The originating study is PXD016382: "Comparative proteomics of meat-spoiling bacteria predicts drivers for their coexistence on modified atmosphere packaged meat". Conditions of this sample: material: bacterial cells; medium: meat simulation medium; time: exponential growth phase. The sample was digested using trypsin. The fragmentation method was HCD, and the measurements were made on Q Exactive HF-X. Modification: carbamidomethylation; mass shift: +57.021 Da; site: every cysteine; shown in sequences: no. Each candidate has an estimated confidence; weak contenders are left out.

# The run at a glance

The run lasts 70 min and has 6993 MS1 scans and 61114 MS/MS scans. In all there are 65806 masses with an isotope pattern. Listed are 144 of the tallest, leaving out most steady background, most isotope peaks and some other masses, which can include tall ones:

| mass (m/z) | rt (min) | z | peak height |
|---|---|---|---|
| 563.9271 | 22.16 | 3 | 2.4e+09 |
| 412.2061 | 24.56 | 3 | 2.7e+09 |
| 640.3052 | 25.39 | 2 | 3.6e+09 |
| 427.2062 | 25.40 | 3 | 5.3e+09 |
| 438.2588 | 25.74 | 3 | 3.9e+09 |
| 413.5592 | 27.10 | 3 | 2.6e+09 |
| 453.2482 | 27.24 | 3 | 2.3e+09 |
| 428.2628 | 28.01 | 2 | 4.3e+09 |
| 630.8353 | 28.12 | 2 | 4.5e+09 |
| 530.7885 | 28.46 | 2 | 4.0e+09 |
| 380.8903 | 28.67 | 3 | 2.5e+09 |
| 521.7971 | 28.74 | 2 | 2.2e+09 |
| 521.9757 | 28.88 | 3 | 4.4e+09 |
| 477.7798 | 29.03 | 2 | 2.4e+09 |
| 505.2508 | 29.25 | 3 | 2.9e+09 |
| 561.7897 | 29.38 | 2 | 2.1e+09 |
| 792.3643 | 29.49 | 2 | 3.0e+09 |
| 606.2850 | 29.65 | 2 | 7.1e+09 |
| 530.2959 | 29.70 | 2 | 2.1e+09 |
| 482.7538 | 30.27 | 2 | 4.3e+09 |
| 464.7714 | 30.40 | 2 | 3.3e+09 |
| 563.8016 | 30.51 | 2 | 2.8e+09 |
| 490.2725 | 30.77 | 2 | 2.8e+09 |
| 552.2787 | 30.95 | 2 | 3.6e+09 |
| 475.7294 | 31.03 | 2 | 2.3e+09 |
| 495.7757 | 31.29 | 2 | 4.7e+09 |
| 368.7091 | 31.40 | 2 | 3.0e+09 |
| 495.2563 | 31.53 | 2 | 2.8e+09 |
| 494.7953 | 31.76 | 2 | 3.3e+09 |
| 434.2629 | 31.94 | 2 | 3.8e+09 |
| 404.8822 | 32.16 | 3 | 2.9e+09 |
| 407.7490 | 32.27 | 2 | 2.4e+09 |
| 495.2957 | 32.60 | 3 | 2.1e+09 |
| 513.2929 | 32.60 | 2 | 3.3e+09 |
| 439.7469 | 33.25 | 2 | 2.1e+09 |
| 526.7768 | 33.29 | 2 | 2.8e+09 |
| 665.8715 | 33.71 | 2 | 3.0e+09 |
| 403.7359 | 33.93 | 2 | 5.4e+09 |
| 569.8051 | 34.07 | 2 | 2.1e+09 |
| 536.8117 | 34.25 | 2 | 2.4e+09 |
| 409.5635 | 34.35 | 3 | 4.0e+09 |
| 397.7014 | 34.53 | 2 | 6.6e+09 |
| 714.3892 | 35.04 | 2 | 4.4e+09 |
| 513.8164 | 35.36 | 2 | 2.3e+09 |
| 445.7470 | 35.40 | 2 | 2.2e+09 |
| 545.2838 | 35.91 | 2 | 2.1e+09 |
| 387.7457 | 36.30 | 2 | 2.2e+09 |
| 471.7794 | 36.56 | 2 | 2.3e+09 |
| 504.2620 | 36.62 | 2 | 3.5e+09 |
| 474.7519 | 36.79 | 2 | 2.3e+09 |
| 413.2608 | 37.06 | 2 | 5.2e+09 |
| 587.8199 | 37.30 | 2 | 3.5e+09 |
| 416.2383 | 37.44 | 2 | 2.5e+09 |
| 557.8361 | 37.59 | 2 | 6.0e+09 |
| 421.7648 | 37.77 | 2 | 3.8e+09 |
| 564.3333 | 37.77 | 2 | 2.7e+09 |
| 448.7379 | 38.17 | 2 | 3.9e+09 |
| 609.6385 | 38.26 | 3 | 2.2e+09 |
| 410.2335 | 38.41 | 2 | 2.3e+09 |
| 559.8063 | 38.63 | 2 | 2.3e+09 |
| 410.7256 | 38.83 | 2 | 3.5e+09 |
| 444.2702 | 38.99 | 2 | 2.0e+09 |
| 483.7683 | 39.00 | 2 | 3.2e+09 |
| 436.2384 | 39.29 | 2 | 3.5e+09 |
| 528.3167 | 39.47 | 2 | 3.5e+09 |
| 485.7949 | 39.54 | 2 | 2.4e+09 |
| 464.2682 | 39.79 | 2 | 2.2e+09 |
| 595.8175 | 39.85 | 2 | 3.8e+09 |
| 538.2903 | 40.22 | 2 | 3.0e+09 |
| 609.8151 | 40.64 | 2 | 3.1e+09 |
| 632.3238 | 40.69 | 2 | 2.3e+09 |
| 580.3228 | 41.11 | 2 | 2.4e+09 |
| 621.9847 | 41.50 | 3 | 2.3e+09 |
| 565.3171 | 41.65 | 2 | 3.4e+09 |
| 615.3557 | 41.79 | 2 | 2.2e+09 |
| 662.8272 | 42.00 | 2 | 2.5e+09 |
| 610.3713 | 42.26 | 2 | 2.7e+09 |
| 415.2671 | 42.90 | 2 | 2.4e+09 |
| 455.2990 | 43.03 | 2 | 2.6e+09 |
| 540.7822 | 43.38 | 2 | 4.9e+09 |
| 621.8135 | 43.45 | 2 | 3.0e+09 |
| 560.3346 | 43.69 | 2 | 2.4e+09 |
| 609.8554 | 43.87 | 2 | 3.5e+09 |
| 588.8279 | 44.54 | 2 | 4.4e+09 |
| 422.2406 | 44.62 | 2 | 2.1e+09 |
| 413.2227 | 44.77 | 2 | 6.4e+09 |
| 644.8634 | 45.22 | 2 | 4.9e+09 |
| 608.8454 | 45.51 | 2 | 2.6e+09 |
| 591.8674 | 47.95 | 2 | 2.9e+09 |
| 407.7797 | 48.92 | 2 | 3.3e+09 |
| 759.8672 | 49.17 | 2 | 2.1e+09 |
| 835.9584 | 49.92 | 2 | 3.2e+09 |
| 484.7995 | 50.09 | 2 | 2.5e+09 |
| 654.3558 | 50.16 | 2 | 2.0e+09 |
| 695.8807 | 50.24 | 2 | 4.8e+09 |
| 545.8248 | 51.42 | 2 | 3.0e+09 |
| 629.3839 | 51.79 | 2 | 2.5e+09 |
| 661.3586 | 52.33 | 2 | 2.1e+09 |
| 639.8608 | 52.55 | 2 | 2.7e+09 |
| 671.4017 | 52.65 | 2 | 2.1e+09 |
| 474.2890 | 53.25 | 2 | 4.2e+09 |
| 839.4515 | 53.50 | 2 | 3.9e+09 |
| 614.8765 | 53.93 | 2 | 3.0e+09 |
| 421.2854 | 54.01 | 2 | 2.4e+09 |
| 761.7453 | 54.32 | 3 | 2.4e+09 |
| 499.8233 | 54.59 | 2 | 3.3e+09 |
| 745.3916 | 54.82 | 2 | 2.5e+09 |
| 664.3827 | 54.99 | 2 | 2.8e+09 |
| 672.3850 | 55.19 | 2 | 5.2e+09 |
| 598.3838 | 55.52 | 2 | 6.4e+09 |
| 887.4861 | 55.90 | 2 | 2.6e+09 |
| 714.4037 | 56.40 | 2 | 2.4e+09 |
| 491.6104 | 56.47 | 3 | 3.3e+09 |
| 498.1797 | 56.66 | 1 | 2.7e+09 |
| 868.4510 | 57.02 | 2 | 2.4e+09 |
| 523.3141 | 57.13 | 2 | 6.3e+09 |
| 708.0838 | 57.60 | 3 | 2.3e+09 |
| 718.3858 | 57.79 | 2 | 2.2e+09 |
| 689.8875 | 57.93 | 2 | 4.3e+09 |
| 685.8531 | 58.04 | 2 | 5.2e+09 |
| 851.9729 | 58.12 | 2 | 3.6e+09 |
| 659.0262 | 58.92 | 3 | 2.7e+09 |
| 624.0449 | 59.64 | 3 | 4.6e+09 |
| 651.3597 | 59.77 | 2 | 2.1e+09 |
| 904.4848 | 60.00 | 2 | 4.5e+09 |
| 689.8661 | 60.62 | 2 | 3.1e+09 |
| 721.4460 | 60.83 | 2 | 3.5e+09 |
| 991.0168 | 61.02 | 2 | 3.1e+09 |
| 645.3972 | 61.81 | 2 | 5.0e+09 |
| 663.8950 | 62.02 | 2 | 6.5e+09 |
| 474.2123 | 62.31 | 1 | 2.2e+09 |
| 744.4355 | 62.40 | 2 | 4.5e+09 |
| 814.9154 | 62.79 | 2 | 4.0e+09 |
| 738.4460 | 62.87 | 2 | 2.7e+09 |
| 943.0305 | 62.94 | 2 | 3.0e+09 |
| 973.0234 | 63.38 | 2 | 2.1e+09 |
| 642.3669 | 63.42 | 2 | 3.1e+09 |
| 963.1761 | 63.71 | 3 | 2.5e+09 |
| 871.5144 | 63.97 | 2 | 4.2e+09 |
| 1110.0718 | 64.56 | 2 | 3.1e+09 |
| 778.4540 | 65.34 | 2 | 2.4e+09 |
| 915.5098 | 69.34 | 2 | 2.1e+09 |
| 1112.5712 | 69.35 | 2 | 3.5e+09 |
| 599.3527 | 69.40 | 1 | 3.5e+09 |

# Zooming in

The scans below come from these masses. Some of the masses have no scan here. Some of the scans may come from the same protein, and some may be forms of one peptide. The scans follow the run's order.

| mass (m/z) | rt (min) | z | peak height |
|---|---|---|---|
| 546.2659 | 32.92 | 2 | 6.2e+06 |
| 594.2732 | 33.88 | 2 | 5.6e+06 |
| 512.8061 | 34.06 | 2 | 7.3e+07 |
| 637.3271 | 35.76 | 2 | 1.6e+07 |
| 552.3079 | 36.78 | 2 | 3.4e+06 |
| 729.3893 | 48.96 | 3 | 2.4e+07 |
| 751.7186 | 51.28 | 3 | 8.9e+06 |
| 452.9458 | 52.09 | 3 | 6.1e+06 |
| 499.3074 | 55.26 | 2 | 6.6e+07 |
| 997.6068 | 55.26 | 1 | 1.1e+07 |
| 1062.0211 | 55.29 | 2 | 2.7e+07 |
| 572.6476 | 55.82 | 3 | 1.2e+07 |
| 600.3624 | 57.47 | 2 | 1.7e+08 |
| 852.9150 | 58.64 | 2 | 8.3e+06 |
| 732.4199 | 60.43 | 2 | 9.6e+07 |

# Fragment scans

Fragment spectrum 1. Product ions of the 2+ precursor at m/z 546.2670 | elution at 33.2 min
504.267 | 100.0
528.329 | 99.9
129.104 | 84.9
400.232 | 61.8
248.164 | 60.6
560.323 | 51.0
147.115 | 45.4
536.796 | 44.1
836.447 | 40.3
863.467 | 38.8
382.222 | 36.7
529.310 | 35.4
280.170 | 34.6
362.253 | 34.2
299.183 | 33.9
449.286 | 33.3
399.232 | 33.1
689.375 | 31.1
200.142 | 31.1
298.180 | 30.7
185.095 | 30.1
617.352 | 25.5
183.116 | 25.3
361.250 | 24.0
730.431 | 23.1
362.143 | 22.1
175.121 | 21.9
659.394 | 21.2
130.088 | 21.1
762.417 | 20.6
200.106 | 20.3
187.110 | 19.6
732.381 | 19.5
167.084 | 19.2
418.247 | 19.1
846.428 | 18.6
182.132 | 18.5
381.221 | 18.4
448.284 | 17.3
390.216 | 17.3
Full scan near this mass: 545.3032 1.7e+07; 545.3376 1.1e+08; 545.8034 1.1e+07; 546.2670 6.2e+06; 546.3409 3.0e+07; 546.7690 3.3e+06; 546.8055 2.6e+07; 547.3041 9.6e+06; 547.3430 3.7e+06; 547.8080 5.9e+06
First choice: GSTNDLPMTR
How sure: 90%
Assignments: y1 = 175.121 | y4 = 504.267 | y5 = 617.352 | y6 = 732.381 | y7 = 846.428
Likely also present: DVM(ox)AVGISQR [z=2] - b3 = 362.143 | y3 = 390.216 | y5 = 560.323 | y6 = 659.394 | y7 = 730.431

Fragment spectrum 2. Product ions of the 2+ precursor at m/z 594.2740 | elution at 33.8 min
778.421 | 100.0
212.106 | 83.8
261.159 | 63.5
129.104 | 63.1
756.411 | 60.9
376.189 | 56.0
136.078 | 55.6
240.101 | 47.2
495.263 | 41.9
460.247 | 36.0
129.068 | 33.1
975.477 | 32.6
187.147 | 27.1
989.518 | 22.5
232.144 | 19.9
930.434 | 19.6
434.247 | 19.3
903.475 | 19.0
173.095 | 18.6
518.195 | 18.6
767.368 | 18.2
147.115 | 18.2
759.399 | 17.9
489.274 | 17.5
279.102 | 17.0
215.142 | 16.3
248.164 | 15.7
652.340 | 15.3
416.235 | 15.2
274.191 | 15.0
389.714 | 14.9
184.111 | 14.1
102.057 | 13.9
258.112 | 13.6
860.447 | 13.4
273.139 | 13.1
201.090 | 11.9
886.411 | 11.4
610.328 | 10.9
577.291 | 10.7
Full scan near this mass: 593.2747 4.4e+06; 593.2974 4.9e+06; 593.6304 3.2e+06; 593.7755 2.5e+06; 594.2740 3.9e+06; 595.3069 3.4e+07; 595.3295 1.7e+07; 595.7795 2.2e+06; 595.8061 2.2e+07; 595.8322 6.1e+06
First choice: EQYDYIN(deam)NK
How sure: 95%
Assignments: a1 = 102.057 | y1-H2O = 129.104 | imm Y = 136.078 | y1 = 147.115 | b2-H2O = 240.101 | b2 = 258.112 | y2 = 261.159 | y3 = 376.189 | y4 = 489.274 | b4-H2O = 518.195 | y5 = 652.340 | y6 = 767.368 | y7 = 930.434

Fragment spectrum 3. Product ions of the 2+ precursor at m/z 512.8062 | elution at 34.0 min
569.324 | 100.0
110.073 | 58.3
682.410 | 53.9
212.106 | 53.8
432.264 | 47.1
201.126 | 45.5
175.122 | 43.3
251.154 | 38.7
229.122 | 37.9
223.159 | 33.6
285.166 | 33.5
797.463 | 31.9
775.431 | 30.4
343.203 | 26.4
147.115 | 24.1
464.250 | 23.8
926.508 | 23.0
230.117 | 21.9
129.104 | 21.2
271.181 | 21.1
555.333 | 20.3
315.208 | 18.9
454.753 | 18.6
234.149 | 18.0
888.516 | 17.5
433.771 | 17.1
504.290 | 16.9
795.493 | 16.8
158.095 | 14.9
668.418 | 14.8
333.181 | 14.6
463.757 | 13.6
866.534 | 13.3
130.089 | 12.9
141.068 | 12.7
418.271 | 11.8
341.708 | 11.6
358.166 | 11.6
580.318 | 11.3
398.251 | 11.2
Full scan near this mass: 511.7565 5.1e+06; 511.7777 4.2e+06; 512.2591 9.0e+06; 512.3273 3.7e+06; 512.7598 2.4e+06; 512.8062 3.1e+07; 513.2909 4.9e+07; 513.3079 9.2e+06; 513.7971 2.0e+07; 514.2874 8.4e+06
First choice: GTALIHGISR
How sure: 99%
Assignments: imm H = 110.073 | b2-H2O = 141.068 | y1-NH3 = 158.095 | y1 = 175.122 | internal IS = 201.126 | b3-H2O = 212.106 | b3 = 230.117 | y5++ = 285.166 | a4 = 315.208 | y6++ = 341.708 | b4 = 343.203 | y7++ = 398.251 | y4 = 432.264 | y8++ = 433.771 | precursor-NH3++ = 504.290 | y5 = 569.324 | y6 = 682.410 | y7 = 795.493 | y8 = 866.534
Likely also present: HLTEVLGEK [z=2] - y1 = 147.115 | b2 = 251.154 | y3 = 333.181 | b5 = 580.318 | y7 = 775.431 | y8 = 888.516

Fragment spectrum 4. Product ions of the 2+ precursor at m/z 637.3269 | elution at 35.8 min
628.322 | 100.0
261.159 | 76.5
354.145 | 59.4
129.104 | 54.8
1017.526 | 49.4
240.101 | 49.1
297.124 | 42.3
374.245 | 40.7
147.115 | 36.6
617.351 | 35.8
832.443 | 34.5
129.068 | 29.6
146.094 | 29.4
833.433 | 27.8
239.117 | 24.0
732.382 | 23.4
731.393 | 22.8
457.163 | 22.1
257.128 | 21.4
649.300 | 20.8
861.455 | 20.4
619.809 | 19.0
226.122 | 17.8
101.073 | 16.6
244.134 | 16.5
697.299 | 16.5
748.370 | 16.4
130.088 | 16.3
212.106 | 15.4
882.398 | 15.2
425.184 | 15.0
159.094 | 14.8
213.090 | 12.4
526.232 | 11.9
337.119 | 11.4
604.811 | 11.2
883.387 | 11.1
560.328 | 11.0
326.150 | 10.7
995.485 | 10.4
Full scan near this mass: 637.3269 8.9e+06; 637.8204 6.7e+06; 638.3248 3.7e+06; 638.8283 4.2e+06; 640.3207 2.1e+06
First choice: QQGGATNGWLNK
How sure: 99%
Assignments: a1 = 101.073 | internal GA = 129.068 | y1-H2O = 129.104 | y1-NH3 = 130.088 | y1 = 147.115 | imm W = 159.094 | b2-H2O = 239.117 | b2-NH3 = 240.101 | y2-NH3 = 244.134 | b2 = 257.128 | y2 = 261.159 | b3-NH3 = 297.124 | b4-NH3 = 354.145 | y3 = 374.245 | b5-NH3 = 425.184 | b6-NH3 = 526.232 | y4 = 560.328 | y5 = 617.351 | precursor-H2O++ = 628.322 | b8-NH3 = 697.299 | y6 = 731.393 | y7 = 832.443 | b9-H2O = 882.398 | b9-NH3 = 883.387 | b10-H2O = 995.485 | y10 = 1017.526

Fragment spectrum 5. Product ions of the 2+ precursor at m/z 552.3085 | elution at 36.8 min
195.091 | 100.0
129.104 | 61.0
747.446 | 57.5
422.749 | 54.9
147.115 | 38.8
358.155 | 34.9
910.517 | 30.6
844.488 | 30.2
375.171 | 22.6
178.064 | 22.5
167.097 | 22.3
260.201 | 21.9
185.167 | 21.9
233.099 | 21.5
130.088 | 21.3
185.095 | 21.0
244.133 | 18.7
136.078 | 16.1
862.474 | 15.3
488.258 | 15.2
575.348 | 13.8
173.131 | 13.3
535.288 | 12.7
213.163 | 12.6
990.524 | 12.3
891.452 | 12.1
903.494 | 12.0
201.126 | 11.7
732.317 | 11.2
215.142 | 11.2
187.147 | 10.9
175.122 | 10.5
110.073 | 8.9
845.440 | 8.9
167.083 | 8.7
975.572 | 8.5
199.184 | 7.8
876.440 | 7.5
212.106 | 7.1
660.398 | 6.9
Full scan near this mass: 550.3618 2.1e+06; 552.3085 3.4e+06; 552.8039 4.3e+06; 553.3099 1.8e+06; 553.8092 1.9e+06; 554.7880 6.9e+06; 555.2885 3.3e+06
First choice: LSDNVVEVTK
How sure: 90%
Assignments: y1-H2O = 129.104 | y1-NH3 = 130.088 | y1 = 147.115 | a2 = 173.131 | b2 = 201.126 | y5 = 575.348 | y8 = 903.494 | y9 = 990.524
Likely also present: GHYPNYILK [z=2] - b2 = 195.091 | y2 = 260.201 | b3 = 358.155 | b6 = 732.317 | y6 = 747.446 | y7 = 910.517

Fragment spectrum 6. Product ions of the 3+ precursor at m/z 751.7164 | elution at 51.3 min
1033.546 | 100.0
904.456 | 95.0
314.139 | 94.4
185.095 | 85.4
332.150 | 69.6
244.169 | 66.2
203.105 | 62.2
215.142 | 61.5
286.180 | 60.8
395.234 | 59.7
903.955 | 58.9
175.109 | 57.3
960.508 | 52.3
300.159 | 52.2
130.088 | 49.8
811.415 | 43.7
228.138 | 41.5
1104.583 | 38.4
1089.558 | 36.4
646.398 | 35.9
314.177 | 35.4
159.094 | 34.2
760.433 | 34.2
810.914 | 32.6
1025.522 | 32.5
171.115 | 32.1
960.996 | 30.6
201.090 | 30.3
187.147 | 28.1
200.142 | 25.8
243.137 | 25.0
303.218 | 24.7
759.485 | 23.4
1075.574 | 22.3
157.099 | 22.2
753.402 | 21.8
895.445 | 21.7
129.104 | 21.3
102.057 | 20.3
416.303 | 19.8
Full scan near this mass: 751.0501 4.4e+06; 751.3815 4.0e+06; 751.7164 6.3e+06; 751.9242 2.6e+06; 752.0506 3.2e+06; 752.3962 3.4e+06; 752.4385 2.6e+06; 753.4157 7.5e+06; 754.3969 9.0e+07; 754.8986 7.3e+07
First choice: TTEIWDENFNNQLTEIRK selected as M+2
How sure: 99%
Assignments: imm E = 102.057 | y1-H2O = 129.104 | y1-NH3 = 130.088 | imm W = 159.094 | a2 = 175.109 | b2-H2O = 185.095 | internal LT-CO = 187.147 | y3-NH3++ = 200.142 | b2 = 203.105 | internal LT = 215.142 | internal EI = 243.137 | y2 = 303.218 | b3-H2O = 314.139 | b3 = 332.150 | y3 = 416.303 | y5 = 646.398 | y12++ = 753.402 | y6 = 759.485 | y13++ = 810.914 | y13++ iso1 = 811.415 | y14-NH3++ = 895.445 | y14++ = 903.955 | y14++ iso1 = 904.456

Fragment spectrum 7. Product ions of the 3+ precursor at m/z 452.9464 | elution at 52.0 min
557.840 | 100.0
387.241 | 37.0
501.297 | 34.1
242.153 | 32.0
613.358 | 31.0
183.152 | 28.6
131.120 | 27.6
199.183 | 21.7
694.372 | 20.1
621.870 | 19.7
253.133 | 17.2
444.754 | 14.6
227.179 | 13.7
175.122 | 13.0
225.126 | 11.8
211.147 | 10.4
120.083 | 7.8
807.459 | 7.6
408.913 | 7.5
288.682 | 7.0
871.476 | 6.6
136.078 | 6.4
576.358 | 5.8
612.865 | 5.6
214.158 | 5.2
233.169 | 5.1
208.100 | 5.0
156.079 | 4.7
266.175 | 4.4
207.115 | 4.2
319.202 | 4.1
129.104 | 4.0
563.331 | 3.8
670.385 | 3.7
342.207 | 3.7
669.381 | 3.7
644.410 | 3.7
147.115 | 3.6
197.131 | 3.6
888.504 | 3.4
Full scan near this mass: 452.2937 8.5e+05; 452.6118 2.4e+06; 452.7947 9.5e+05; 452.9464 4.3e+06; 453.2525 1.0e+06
First choice: LQIIDLESLRR selected as M+1
How sure: 80%
Close rivals: LQLIDLESLRR selected as M+1 (20%)
Mass alone cannot separate the I and L versions.
Assignments under the best match: y1 = 175.122 | internal II-CO = 199.183 | a2 = 214.158 | b2-NH3 = 225.126 | internal II = 227.179 | b2 = 242.153 | y4++ = 266.175 | internal IID = 342.207 | y6++ = 387.241 | y7++ = 444.754 | y8++ = 501.297 | y9++ = 557.840 | y10-H2O++ = 612.865 | y10-NH3++ = 613.358 | y10++ = 621.870 | y7-NH3 = 871.476 | y7 = 888.504

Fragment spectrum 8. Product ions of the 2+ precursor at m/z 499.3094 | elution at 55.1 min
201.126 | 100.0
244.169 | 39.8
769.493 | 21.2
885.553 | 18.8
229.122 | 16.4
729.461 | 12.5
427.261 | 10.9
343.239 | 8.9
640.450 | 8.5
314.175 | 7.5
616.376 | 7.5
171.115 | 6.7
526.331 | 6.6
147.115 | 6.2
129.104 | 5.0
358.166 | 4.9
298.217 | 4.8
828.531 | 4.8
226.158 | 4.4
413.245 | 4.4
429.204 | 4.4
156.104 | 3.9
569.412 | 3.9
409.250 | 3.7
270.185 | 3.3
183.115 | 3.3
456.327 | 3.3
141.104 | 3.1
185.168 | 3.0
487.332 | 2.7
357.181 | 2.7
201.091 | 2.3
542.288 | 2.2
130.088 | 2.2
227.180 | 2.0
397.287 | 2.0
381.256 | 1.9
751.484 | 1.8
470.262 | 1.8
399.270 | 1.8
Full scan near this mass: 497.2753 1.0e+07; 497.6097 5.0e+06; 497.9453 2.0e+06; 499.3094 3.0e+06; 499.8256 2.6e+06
First choice: DIEALLVPK
How sure: 99%
Assignments: y1-H2O = 129.104 | y1-NH3 = 130.088 | y1 = 147.115 | internal EA = 201.091 | a2 = 201.126 | y2-H2O = 226.158 | internal LL = 227.180 | b2 = 229.122 | y2 = 244.169 | internal ALL = 298.217 | internal IEA = 314.175 | y3 = 343.239 | b3 = 358.166 | internal ALLV = 397.287 | internal IEAL = 427.261 | b4 = 429.204 | y4 = 456.327 | b5 = 542.288 | y5 = 569.412 | y6 = 640.450 | y7-H2O = 751.484 | y7 = 769.493
Likely also present: IGVIENLLK [z=2] - b2 = 171.115 | b3 = 270.185 | y4 = 487.332 | y5 = 616.376 | y6 = 729.461 | y7 = 828.531 | y8 = 885.553

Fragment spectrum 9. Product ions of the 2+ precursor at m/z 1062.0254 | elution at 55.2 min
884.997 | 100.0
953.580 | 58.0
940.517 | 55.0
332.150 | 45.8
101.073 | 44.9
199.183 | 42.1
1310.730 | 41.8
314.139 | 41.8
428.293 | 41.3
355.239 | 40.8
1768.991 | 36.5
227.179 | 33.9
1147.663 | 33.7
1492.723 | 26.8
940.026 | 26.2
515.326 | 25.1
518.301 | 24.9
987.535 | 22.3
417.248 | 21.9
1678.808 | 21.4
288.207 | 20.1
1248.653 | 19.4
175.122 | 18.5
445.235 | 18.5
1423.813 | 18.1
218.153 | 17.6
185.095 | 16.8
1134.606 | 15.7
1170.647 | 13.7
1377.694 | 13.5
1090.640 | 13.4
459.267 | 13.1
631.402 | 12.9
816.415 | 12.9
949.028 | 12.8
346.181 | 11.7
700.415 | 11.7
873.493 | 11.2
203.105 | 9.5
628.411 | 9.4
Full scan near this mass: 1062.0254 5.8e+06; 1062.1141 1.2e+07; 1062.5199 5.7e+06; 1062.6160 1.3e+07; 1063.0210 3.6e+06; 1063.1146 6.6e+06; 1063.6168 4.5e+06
First choice: TTEIWDENFNNQLTEIR
How sure: 99%
Assignments: imm Q = 101.073 | y1 = 175.122 | b2-H2O = 185.095 | b2 = 203.105 | y2 = 288.207 | b3-H2O = 314.139 | b3 = 332.150 | y3 = 417.248 | b4 = 445.235 | y4 = 518.301 | y7 = 873.493 | y8 = 987.535 | y9 = 1134.606 | y10 = 1248.653 | y11 = 1377.694 | y12 = 1492.723 | y13 = 1678.808
Likely also present: LIQPTFIYGHPVEISPLAK [z=2] - y2 = 218.153 | b2 = 227.179 | b3 = 355.239 | y4 = 428.293 | y5 = 515.326 | y6 = 628.411 | b6 = 700.415 | y9 = 953.580 | y10 = 1090.640 | y11 = 1147.663 | b10 = 1170.647 | y12 = 1310.730 | y13 = 1423.813 | y16 = 1768.991

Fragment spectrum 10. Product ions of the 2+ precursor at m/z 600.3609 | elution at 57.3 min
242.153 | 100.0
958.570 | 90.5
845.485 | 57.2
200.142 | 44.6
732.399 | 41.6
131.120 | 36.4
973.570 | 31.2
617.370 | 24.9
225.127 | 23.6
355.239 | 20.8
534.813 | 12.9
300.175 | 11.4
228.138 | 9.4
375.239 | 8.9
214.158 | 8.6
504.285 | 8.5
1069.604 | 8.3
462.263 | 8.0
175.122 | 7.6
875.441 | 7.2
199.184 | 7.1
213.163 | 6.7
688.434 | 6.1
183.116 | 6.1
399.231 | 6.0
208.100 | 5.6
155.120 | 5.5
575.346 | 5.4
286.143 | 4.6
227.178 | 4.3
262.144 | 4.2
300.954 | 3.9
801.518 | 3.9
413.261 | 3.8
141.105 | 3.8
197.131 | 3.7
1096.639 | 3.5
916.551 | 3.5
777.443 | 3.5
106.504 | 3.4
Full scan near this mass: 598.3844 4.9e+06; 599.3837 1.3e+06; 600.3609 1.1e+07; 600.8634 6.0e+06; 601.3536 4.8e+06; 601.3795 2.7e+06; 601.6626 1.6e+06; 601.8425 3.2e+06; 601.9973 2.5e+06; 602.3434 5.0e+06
First choice: LQIIDLESLR
How sure: 80%
Close rivals: LQLIDLESLR (15%)
Mass alone cannot separate the I and L versions.
Assignments under the best match: y1 = 175.122 | internal II-CO = 199.184 | a2 = 214.158 | b2-NH3 = 225.127 | internal II = 227.178 | b2 = 242.153 | b3 = 355.239 | y3 = 375.239 | y4 = 504.285 | y9-H2O++ = 534.813 | y5 = 617.370 | y6 = 732.399 | y7 = 845.485 | y8 = 958.570 | y9-NH3 = 1069.604
Likely also present: NIGDIIISIDK [z=2] - b2 = 228.138 | y2 = 262.144 | y4 = 462.263 | y5 = 575.346 | y6 = 688.434 | y7 = 801.518 | y8 = 916.551 | y9 = 973.570

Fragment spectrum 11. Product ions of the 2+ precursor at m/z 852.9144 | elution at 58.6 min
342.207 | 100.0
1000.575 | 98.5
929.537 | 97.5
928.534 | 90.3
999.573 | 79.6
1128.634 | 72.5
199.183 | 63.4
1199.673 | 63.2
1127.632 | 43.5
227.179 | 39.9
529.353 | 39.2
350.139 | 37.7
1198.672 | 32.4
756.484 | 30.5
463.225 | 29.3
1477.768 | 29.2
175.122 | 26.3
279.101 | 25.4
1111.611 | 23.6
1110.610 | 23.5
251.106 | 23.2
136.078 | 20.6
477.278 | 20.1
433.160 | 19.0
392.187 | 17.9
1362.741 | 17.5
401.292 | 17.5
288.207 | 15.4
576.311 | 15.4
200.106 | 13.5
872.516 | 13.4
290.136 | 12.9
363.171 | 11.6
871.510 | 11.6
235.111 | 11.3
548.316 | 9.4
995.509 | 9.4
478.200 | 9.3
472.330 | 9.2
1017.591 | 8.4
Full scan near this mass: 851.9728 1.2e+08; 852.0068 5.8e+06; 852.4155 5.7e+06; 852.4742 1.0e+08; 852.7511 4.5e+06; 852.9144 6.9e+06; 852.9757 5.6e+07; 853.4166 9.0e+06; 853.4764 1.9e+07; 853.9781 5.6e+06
First choice: MWDLYLQACAASFK selected as M+1
How sure: 30%
Assignments: imm Y = 136.078 | a2 = 290.136 | b3 = 433.160 | y9 = 995.509

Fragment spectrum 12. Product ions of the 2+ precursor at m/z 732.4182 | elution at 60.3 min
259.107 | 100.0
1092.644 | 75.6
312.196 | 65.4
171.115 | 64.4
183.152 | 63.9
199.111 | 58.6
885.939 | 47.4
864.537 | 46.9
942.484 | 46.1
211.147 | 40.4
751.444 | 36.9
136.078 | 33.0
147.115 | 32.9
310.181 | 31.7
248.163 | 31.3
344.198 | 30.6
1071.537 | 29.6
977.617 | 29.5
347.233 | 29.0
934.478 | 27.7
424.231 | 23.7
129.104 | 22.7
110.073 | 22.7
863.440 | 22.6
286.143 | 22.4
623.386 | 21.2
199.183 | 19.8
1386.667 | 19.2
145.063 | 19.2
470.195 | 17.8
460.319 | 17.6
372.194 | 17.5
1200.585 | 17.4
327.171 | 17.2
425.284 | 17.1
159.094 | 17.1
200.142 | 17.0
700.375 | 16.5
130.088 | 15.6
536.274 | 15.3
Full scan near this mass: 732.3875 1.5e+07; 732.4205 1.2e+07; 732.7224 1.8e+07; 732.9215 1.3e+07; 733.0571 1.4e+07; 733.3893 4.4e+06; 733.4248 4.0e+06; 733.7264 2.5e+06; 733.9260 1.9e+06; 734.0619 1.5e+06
First choice: SGNIDLIQYLVTK
How sure: 99%
Assignments: y1-H2O = 129.104 | y1-NH3 = 130.088 | imm Y = 136.078 | b2 = 145.063 | y1 = 147.115 | y2 = 248.163 | b3 = 259.107 | a4 = 344.198 | y3 = 347.233 | b4 = 372.194 | y4 = 460.319 | b5-NH3 = 470.195 | y5 = 623.386 | y6 = 751.444 | y7 = 864.537 | y8 = 977.617 | y9 = 1092.644
Likely also present: TPILGLDVWEHAYYLNYK [z=3] - b2 = 199.111 | y2 = 310.181 | b3 = 312.196 | b4 = 425.284 | y5 = 700.375 | y6 = 863.440 | y7 = 934.478 | y8 = 1071.537 | y9 = 1200.585 | y10 = 1386.667

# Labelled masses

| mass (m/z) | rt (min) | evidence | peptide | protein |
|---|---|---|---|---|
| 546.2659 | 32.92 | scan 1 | GSTNDLPMTR | Class I SAM-dependent methyltransferase (A0A2R7ZTL5) |
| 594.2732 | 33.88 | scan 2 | EQYDYIN(deam)NK | Class I SAM-dependent methyltransferase (A0A2R7ZTL5) |
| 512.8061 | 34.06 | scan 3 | GTALIHGISR | Class I SAM-dependent methyltransferase (A0A2R7ZTL5) |
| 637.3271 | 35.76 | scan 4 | QQGGATNGWLNK | Class I SAM-dependent methyltransferase (A0A2R7ZTL5) |
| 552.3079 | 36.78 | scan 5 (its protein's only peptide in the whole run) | LSDNVVEVTK | DNA-binding response regulator (A0A2R8A105) (rests on one peptide) |
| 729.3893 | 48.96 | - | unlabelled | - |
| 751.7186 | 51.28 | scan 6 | TTEIWDENFNNQLTEIRK selected as M+2 | Class I SAM-dependent methyltransferase (A0A2R7ZTL5) |
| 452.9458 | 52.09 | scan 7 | LQIIDLESLRR selected as M+1 (I or L uncertain) | Class I SAM-dependent methyltransferase (A0A2R7ZTL5) |
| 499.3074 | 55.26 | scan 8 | DIEALLVPK | Class I SAM-dependent methyltransferase (A0A2R7ZTL5) |
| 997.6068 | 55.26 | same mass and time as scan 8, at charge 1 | DIEALLVPK | Class I SAM-dependent methyltransferase (A0A2R7ZTL5) |
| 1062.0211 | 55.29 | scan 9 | TTEIWDENFNNQLTEIR | Class I SAM-dependent methyltransferase (A0A2R7ZTL5) |
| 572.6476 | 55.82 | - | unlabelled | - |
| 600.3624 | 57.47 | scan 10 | LQIIDLESLR (I or L uncertain) | Class I SAM-dependent methyltransferase (A0A2R7ZTL5) |
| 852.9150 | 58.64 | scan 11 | MWDLYLQACAASFK selected as M+1 (only a guess) | Class I SAM-dependent methyltransferase (A0A2R7ZTL5), if the peptide is right |
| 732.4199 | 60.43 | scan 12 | SGNIDLIQYLVTK | Class I SAM-dependent methyltransferase (A0A2R7ZTL5) |

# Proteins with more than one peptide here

- Scans 1, 2, 3, 4, 6, 7, 8, 9, 10 and 12: 10 peptides of Class I SAM-dependent methyltransferase (CKN69_03590, A0A2R7ZTL5). These scans cover residues 198-206, 254-284, 307-317, 322-339 and 362-384 of its 389 residues. Scan 11 may belong here too.